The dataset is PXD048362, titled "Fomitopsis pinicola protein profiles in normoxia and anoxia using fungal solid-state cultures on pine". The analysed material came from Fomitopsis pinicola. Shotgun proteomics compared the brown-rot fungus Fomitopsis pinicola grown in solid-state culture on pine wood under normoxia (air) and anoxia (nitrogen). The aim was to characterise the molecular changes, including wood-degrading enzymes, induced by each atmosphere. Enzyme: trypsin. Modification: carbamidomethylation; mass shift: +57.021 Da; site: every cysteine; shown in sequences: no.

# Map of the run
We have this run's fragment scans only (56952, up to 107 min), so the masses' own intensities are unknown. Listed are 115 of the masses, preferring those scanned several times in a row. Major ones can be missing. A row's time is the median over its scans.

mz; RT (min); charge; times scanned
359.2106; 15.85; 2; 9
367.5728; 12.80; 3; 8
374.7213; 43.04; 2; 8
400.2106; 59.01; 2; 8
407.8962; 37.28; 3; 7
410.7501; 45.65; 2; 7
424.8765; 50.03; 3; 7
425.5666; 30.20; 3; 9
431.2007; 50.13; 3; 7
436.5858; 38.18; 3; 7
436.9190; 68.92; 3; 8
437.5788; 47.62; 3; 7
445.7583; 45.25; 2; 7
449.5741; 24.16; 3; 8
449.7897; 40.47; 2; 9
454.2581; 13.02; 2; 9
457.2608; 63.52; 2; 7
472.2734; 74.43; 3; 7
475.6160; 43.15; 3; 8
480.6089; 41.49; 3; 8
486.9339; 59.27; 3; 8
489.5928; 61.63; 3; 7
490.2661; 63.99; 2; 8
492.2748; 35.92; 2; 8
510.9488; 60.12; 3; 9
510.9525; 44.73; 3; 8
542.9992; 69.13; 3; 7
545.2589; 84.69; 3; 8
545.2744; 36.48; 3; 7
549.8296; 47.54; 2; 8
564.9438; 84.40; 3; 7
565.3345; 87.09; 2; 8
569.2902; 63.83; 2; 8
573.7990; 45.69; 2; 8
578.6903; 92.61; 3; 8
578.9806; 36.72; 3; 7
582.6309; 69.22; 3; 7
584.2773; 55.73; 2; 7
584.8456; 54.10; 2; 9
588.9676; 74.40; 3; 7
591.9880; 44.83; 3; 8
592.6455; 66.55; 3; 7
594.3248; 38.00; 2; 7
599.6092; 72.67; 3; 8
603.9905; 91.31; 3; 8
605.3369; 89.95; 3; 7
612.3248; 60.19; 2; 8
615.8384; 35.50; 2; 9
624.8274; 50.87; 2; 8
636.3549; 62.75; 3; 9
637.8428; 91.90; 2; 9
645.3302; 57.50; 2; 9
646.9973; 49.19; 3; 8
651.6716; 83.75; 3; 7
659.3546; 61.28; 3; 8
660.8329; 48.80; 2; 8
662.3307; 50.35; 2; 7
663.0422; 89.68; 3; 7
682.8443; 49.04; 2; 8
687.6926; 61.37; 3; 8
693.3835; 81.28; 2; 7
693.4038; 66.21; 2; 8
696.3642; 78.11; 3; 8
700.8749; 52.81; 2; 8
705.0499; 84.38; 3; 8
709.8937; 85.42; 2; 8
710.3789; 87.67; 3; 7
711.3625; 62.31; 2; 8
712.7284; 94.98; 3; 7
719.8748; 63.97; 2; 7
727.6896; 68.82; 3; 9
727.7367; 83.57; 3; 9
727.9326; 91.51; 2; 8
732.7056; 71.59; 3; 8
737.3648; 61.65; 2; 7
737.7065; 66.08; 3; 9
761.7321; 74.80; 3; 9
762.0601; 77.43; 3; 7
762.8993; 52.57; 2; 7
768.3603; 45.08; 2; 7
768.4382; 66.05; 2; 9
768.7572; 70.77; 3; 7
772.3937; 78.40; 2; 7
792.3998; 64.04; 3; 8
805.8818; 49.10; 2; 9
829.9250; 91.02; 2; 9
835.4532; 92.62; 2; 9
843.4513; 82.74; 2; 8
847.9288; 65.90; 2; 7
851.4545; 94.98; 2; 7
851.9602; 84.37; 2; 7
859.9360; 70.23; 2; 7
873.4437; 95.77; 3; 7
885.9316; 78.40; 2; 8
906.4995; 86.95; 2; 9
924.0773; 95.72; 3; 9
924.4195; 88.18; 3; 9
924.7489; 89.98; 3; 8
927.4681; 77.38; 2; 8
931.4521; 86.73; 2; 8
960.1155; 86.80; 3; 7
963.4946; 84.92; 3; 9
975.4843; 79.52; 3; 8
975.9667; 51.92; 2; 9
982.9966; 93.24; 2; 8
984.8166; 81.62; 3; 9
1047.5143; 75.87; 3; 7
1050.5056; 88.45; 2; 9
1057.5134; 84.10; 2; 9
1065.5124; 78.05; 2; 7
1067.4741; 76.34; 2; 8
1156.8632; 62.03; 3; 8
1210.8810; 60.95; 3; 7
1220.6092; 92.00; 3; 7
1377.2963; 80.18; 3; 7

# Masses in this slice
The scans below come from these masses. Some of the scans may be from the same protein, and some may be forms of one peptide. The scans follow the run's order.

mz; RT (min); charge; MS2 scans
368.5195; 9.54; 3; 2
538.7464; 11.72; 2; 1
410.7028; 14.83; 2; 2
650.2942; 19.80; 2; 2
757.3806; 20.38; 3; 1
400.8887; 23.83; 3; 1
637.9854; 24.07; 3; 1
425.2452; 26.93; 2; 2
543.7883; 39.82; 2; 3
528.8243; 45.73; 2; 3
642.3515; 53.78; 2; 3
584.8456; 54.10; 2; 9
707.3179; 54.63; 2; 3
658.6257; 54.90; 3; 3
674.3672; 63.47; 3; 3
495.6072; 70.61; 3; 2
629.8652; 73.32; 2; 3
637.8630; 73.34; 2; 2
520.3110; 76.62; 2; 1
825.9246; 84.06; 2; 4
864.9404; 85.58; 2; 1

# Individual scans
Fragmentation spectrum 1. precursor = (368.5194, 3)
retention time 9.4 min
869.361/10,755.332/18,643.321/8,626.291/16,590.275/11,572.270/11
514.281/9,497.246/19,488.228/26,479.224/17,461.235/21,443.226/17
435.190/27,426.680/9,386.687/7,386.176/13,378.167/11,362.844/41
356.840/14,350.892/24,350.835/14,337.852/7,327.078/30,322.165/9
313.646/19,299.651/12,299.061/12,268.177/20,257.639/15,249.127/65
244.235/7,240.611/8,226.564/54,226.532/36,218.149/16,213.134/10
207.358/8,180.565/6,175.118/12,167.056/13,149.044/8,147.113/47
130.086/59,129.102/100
Best hit: KRNDEENAK
Assignment confidence: 0.99
Not ruled out: none
Fragment ions: 147.113 y1, 218.149 y2, 461.235 y4, 590.275 y5, 488.228 y8++, 514.281 b4, 257.639 b4++, 643.321 b5, 322.165 b5++, 386.687 b6++, 479.224 b8++, 129.102 y1-H2O, 130.086 y1-NH3, 443.226 y4-H2O, 572.270 y5-H2O, 268.177 b2-NH3, 497.246 b4-NH3, 249.127 b4-NH3++, 626.291 b5-NH3, 313.646 b5-NH3++, 755.332 b6-NH3, 378.167 b6-NH3++, 869.361 b7-NH3, 435.190 b7-NH3++, 362.844 prec-NH3+++, 386.176 int. RND

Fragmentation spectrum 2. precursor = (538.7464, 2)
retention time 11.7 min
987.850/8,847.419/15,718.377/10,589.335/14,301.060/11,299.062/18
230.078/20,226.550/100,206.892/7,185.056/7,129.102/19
Best hit: NDEENAKEK
Assignment confidence: 0.90
Not ruled out: none
Fragment ions: 589.335 y5, 718.377 y6, 847.419 y7, 230.078 b2, 129.102 y1-H2O

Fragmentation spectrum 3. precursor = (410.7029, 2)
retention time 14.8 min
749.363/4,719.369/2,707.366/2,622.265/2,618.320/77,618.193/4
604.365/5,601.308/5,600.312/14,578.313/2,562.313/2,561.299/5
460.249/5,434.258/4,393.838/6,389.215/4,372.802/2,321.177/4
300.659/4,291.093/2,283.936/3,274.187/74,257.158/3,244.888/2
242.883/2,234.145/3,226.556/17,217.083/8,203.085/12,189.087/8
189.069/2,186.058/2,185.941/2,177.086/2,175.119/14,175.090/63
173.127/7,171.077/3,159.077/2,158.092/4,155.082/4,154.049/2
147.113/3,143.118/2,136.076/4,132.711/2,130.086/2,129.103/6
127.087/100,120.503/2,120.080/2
Best hit: AMGTADVR
Assignment confidence: 0.99
Not ruled out: none
Fragment ions: 175.119 y1, 274.187 y2, 389.215 y3, 460.249 y4, 561.299 y5, 618.320 y6, 749.363 y7, 203.085 b2, 158.092 y1-NH3, 257.158 y2-NH3, 600.312 y6-H2O, 300.659 y6-H2O++, 175.090 a2, 159.077 int. GT, 189.069 int. MG

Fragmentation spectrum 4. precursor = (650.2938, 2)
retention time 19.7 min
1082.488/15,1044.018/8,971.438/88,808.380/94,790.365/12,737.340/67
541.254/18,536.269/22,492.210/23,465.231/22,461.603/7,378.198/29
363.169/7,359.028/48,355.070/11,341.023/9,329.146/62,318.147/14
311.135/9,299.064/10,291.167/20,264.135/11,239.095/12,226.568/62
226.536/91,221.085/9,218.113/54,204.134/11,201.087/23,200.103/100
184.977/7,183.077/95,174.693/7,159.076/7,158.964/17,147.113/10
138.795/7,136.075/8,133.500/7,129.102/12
Best hit: [Acetyl]-SAQYASNASSSGK
Assignment confidence: 0.99
Not ruled out: none
Fragment ions: 147.113 y1, 204.134 y2, 291.167 y3, 378.198 y4, 465.231 y5, 536.269 y6, 737.340 y8, 808.380 y9, 971.438 y10, 201.087 b2, 329.146 b3, 492.210 b4, 129.102 y1-H2O, 790.365 y9-H2O, 541.254 y11-H2O++, 183.077 b2-H2O, 311.135 b3-H2O, 159.076 int. AS, 200.103 int. AQ, 363.169 int. AQY, 136.075 imm Y

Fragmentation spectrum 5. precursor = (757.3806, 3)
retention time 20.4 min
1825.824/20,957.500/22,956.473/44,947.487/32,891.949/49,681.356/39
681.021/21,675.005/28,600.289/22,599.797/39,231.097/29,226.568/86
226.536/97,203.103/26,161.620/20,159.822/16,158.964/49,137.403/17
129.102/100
Best hit: TEKEGTIVVDHDDGVRDGVTK
Assignment confidence: 0.60
Not ruled out: none
Fragment ions: 599.797 y11++, 891.949 y17++, 956.473 y18++, 231.097 b2, 129.102 y1-H2O, 947.487 y18-H2O++, 203.103 a2

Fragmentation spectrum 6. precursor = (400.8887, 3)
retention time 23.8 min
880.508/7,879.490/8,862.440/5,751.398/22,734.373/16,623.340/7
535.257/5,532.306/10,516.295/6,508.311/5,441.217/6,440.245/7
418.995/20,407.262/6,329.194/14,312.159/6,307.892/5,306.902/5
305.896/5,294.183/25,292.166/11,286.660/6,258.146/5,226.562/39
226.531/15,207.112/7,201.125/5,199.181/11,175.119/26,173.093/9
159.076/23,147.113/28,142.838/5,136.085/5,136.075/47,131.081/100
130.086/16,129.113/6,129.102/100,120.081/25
Best hit: no confident match

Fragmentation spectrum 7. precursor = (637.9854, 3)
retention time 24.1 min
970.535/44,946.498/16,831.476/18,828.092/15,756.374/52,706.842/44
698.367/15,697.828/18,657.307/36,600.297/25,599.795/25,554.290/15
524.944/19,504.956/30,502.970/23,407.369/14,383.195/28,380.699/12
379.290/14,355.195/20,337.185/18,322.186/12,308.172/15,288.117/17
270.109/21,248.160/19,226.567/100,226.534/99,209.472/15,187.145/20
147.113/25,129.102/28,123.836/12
Best hit: EGTIVVDHDDGVRDGVTK
Assignment confidence: 0.99
Not ruled out: none
Fragment ions: 147.113 y1, 248.160 y2, 831.476 y8, 946.498 y9, 599.795 y11++, 657.307 y12++, 706.842 y13++, 756.374 y14++, 288.117 b3, 129.102 y1-H2O, 697.828 y13-H2O++, 270.109 b3-H2O, 383.195 b4-H2O, 600.297 y11++ M+1

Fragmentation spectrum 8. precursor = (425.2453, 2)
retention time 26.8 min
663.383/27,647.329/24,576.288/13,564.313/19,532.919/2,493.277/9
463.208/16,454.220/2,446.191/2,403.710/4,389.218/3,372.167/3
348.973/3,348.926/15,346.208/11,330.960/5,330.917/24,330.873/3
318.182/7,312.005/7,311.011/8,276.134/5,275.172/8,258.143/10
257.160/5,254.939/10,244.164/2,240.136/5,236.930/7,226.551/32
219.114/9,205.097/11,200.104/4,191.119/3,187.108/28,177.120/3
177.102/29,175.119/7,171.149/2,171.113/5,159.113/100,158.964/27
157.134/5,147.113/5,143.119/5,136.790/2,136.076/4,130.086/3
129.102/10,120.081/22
Best hit: SVVAFAQK
Assignment confidence: 0.99
Not ruled out: none
Fragment ions: 147.113 y1, 275.172 y2, 346.208 y3, 493.277 y4, 564.313 y5, 663.383 y6, 187.108 b2, 129.102 y1-H2O, 130.086 y1-NH3, 257.160 y2-H2O, 258.143 y2-NH3, 159.113 a2, 143.119 int. VA-CO, 171.113 int. VA, 191.119 int. AF-CO, 200.104 int. AQ, 219.114 int. AF, 318.182 int. VAF, 389.218 int. VAFA, 120.081 imm F

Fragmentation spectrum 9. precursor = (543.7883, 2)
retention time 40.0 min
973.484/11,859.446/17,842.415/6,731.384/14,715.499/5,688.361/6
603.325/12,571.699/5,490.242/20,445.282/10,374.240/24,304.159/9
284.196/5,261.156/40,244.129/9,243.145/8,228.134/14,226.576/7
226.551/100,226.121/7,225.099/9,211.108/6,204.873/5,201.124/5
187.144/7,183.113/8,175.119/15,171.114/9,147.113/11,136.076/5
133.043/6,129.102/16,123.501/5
Best hit: LNQQLWER
Assignment confidence: 0.99
Not ruled out: none
Fragment ions: 175.119 y1, 304.159 y2, 490.242 y3, 603.325 y4, 731.384 y5, 859.446 y6, 973.484 y7, 228.134 b2, 842.415 y6-NH3, 211.108 b2-NH3

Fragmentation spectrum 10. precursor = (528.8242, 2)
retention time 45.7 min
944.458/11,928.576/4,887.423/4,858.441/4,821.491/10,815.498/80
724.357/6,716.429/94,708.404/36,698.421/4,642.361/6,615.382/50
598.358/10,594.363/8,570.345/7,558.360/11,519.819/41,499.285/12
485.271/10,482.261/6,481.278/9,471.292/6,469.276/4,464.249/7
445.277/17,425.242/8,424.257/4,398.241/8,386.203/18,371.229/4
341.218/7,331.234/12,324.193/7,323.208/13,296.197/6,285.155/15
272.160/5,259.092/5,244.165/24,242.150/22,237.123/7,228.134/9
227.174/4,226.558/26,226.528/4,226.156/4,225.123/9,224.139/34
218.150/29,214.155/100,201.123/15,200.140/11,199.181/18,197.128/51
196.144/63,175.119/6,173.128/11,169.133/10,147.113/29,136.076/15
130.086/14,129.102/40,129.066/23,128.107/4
Best hit: QIVTGLNIAK
Assignment confidence: 0.99
Not ruled out: none
Fragment ions: 147.113 y1, 218.150 y2, 331.234 y3, 445.277 y4, 558.360 y5, 615.382 y6, 716.429 y7, 815.498 y8, 928.576 y9, 242.150 b2, 341.218 b3, 499.285 b5, 129.102 y1-H2O, 130.086 y1-NH3, 200.140 y2-H2O, 201.123 y2-NH3, 598.358 y6-NH3, 698.421 y7-H2O, 224.139 b2-H2O, 225.123 b2-NH3, 323.208 b3-H2O, 324.193 b3-NH3, 424.257 b4-H2O, 425.242 b4-NH3, 481.278 b5-H2O, 482.261 b5-NH3, 594.363 b6-H2O, 708.404 b7-H2O, 821.491 b8-H2O, 214.155 a2, 471.292 a5, 519.819 prec-H2O++, 228.134 int. LN, 272.160 int. TGL, 285.155 int. GLN, 371.229 int. IVTG, 386.203 int. TGLN, 398.241 int. GLNI

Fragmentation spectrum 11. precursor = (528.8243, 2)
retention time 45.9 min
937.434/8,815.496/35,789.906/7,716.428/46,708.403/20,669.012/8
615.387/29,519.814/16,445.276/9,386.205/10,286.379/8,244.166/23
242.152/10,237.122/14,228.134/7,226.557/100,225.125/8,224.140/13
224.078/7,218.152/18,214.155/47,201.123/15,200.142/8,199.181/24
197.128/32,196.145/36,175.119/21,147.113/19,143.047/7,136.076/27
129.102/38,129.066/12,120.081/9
The same precursor as scan 10 and at about the same time. Recurring here: scan 10's b2, y1, y2, y4, y6, y7 and y8.
Best hit: QIVTGLNIAK
Assignment confidence: 0.99
Not ruled out: none
Fragment ions: 147.113 y1, 218.152 y2, 445.276 y4, 615.387 y6, 716.428 y7, 815.496 y8, 242.152 b2, 129.102 y1-H2O, 201.123 y2-NH3, 224.140 b2-H2O, 225.125 b2-NH3, 708.403 b7-H2O, 214.155 a2, 519.814 prec-H2O++, 228.134 int. LN, 386.205 int. TGLN

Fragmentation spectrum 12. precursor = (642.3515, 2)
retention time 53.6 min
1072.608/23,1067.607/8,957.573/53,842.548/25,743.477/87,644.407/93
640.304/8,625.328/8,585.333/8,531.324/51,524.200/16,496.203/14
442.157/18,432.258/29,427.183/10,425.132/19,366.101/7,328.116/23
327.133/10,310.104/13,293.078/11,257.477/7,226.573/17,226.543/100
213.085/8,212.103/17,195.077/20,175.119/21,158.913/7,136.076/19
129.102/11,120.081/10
Best hit: NPDDVVIVSAVR
Assignment confidence: 0.99
Not ruled out: none
Fragment ions: 175.119 y1, 432.258 y4, 531.324 y5, 644.407 y6, 743.477 y7, 842.548 y8, 957.573 y9, 1072.608 y10, 585.333 y11++, 212.103 b2, 327.133 b3, 442.157 b4, 640.304 b6, 195.077 b2-NH3, 310.104 b3-NH3, 425.132 b4-NH3, 524.200 b5-NH3, 213.085 int. PD, 328.116 int. PDD, 427.183 int. PDDV

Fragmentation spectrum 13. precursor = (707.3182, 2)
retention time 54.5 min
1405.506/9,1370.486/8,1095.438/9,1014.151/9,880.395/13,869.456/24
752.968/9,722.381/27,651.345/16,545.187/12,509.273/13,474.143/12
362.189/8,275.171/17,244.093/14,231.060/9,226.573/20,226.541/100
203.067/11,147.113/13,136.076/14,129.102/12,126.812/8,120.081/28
Best hit: DDQDAFAAASFQK
Assignment confidence: 0.99
Not ruled out: none
Fragment ions: 147.113 y1, 275.171 y2, 509.273 y4, 651.345 y6, 722.381 y7, 869.456 y8, 231.060 b2, 474.143 b4, 545.187 b5, 129.102 y1-H2O, 203.067 a2, 244.093 int. DQ, 120.081 imm F

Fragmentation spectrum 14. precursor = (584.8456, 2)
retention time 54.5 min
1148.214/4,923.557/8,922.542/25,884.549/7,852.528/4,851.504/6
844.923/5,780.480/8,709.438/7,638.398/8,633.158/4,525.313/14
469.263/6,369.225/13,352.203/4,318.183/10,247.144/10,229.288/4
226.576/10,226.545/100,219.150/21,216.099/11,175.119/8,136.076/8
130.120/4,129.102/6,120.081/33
Best hit: FVAAAAIGVPPR
Assignment confidence: 0.99
Not ruled out: none
Fragment ions: 175.119 y1, 369.225 y3, 525.313 y5, 638.398 y6, 709.438 y7, 780.480 y8, 851.504 y9, 922.542 y10, 247.144 b2, 318.183 b3, 352.203 y3-NH3, 219.150 a2, 120.081 imm F

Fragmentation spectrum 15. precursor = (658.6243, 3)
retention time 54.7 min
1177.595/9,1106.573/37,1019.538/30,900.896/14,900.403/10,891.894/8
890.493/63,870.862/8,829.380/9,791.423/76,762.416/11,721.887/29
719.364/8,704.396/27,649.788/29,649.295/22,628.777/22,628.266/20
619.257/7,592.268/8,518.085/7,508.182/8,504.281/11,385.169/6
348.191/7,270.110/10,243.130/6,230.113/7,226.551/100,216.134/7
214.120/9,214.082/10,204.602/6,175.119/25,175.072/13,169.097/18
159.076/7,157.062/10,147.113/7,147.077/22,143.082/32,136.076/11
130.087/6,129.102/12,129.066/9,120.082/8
Best hit: no peptide assigned

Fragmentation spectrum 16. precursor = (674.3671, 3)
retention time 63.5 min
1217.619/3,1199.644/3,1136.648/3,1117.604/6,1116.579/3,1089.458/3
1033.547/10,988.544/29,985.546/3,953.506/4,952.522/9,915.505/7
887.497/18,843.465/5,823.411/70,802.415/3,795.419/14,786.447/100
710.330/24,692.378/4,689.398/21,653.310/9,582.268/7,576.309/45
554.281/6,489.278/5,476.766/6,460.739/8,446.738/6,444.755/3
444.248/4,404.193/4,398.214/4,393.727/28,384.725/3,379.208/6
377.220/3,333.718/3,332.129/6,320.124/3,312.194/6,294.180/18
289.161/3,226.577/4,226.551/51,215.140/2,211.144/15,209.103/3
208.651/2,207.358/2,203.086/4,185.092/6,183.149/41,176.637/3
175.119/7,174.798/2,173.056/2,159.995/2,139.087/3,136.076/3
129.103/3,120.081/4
Best hit: MAELHAGIPISTPISTINR
Assignment confidence: 0.80
Not ruled out: MAELHAGIPITSPISTINR (0.20)
Fragment ions, taking the likeliest candidate: 175.119 y1, 289.161 y2, 988.544 y9, 203.086 b2, 332.129 b3, 582.268 b5, 653.310 b6, 710.330 b7, 823.411 b8, 460.739 b9++, 1033.547 b10, 795.419 a8, 294.180 int. TPI-H2O, 312.194 int. TPI, 379.208 int. LHAG

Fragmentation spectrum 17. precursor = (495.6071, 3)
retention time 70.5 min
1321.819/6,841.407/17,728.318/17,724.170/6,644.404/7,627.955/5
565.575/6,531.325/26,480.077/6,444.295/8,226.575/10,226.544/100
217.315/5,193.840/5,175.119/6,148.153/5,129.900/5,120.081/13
Best hit: DTRPEELLSGVLR
Assignment confidence: 0.65
Not ruled out: DTRPEEILSGVLR (0.25)
Fragment ions, taking the likeliest candidate: 175.119 y1, 444.295 y4, 531.325 y5, 644.404 y6, 728.318 b6, 841.407 b7

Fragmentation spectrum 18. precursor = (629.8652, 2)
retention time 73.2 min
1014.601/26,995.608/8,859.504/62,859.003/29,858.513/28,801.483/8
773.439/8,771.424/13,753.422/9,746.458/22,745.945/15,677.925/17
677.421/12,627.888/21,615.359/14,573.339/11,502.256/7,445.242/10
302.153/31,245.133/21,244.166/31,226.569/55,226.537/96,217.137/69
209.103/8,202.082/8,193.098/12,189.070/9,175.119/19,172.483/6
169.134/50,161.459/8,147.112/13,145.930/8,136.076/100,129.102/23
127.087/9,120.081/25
Best hit: IMGVGPLYAIPK
Assignment confidence: 0.99
Not ruled out: none
Fragment ions: 147.112 y1, 244.166 y2, 801.483 y7, 858.513 y8, 1014.601 y10, 245.133 b2, 302.153 b3, 129.102 y1-H2O, 217.137 a2, 445.242 int. PLYA, 136.076 imm Y

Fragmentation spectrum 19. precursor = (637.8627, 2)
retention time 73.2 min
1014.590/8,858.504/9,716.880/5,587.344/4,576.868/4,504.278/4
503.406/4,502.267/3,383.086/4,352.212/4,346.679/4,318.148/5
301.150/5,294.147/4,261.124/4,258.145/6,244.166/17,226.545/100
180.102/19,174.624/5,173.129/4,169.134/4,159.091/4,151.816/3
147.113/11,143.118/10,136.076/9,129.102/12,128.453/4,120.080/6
Relative to scan 18, this peptide measures about 16.00 Da heavier. Shared peaks include that scan's y1, y2, y8 and y10. Shifted by that mass: that scan's b2 to 261.124, b3 to 318.148.
Best hit: IM[Oxidation]GVGPLYAIPK
Assignment confidence: 0.90
Not ruled out: none
Fragment ions: 147.113 y1, 244.166 y2, 858.504 y8, 1014.590 y10, 261.124 b2, 318.148 b3, 129.102 y1-H2O, 136.076 imm Y

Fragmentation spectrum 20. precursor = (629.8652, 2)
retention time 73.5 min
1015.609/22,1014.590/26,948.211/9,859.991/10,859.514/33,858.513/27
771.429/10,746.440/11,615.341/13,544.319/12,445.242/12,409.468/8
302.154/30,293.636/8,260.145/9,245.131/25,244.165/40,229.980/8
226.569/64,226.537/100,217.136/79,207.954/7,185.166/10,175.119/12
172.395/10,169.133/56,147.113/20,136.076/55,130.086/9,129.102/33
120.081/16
Same precursor as scan 18 and at about the same time. Recurring here: scan 18's b2, b3, y1, y2, y8 and y10.
Best hit: IMGVGPLYAIPK
Assignment confidence: 0.90
Not ruled out: none
Fragment ions: 147.113 y1, 244.165 y2, 858.513 y8, 1014.590 y10, 245.131 b2, 302.154 b3, 129.102 y1-H2O, 130.086 y1-NH3, 217.136 a2, 445.242 int. PLYA, 136.076 imm Y

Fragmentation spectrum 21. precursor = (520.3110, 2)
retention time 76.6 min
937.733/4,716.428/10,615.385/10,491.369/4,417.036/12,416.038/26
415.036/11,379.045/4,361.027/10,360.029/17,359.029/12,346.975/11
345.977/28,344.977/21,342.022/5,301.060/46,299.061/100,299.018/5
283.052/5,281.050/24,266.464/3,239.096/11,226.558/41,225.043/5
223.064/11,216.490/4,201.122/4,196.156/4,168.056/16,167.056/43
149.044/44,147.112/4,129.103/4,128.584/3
Compared with scan 10, the neutral mass is about 17.03 Da lighter. Recurring here: that scan's y1, y6 and y7.
Best hit: [Gln->pyro-Glu]-QIVTGLNIAK
Assignment confidence: 0.90
Not ruled out: none
Fragment ions: 147.112 y1, 615.385 y6, 716.428 y7, 129.103 y1-H2O, 201.122 y2-NH3

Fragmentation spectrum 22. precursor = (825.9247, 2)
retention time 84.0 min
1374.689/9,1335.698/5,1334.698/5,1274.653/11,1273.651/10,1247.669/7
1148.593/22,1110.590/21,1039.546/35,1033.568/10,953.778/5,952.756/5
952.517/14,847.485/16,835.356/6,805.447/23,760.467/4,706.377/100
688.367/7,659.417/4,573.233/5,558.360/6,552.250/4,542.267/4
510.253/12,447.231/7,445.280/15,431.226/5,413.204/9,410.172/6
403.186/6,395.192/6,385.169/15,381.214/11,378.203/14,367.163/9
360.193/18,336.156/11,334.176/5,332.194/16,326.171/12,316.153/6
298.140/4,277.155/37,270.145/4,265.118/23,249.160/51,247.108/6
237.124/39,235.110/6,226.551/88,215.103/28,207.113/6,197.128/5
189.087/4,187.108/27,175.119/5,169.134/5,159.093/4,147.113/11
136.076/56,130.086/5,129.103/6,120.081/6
Best hit: LYTYASFVPVESFK
Assignment confidence: 0.99
Not ruled out: none
Fragment ions: 147.113 y1, 381.214 y3, 510.253 y4, 706.377 y6, 805.447 y7, 952.517 y8, 1039.546 y9, 1110.590 y10, 1273.651 y11, 1374.689 y12, 277.155 b2, 378.203 b3, 129.103 y1-H2O, 130.086 y1-NH3, 688.367 y6-H2O, 360.193 b3-H2O, 249.160 a2, 169.134 int. VP-CO, 197.128 int. VP, 207.113 int. YA-CO, 235.110 int. YA, 237.124 int. YT-CO, 247.108 int. YT-H2O, 265.118 int. YT, 298.140 int. VES-H2O, 316.153 int. VES, 326.171 int. PVE, 334.176 int. SFV, 336.156 int. TYA, 413.204 int. PVES, 120.081 imm F, 136.076 imm Y, 1274.653 y11 M+1

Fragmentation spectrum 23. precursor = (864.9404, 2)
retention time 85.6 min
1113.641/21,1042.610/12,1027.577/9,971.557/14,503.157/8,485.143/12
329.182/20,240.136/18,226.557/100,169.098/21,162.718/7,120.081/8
Best hit: [Gln->pyro-Glu]-QCSSGLAATNNIAGLIR
Assignment confidence: 0.90
Not ruled out: none
Fragment ions: 971.557 y9, 1042.610 y10, 1113.641 y11, 503.157 b5, 485.143 b5-H2O, 329.182 int. SGLA

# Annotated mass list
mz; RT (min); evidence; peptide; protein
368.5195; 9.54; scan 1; KRNDEENAK; 60S ribosomal protein L31 (S8DUV8)
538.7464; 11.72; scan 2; NDEENAKEK; 60S ribosomal protein L31 (S8DUV8)
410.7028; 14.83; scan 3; AMGTADVR; 60S ribosomal protein L31 (S8DUV8)
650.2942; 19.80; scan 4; [Acetyl]-SAQYASNASSSGK; Thiolase (S8E9B6)
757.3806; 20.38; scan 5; TEKEGTIVVDHDDGVRDGVTK (uncertain); Thiolase (S8E9B6), if the peptide is right
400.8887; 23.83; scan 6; unknown; -
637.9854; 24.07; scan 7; EGTIVVDHDDGVRDGVTK; Thiolase (S8E9B6)
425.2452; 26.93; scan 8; SVVAFAQK; 60S ribosomal protein L31 (S8DUV8)
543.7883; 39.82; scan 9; LNQQLWER; 60S ribosomal protein L31 (S8DUV8)
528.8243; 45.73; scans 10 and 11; QIVTGLNIAK; Thiolase (S8E9B6)
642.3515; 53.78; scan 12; NPDDVVIVSAVR; Thiolase (S8E9B6)
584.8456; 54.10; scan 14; FVAAAAIGVPPR; Thiolase (S8E9B6)
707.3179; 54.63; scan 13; DDQDAFAAASFQK; Thiolase (S8E9B6)
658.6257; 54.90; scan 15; unknown; -
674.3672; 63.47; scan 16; MAELHAGIPISTPISTINR (uncertain); Thiolase (S8E9B6), if the peptide is right
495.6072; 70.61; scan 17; DTRPEELLSGVLR (I or L uncertain); Thiolase (S8E9B6)
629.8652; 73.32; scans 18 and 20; IMGVGPLYAIPK; Thiolase (S8E9B6)
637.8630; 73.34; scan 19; IM[Oxidation]GVGPLYAIPK; Thiolase (S8E9B6)
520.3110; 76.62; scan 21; [Gln->pyro-Glu]-QIVTGLNIAK; Thiolase (S8E9B6)
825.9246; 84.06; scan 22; LYTYASFVPVESFK; 60S ribosomal protein L31 (S8DUV8)
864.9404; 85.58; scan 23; [Gln->pyro-Glu]-QCSSGLAATNNIAGLIR; Thiolase (S8E9B6)

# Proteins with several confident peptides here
- Scans 1, 2, 3, 8, 9 and 22: 6 peptides of 60S ribosomal protein L31 (FOMPIDRAFT_128519, S8DUV8, Fomitopsis schrenkii). These scans cover residues 50-65, 70-77 and 93-117 of its 127 residues.
- Scans 4, 7, 10, 11, 12, 13, 14, 17, 18, 19, 20, 21 and 23: 9 peptides of Thiolase (FOMPIDRAFT_1029944, S8E9B6, Fomitopsis schrenkii). These scans cover residues 2-14, 21-32, 45-57, 109-125, 186-198, 227-244, 294-317 and 376-385 of its 412 residues. Scans 5 and 16 may belong here too.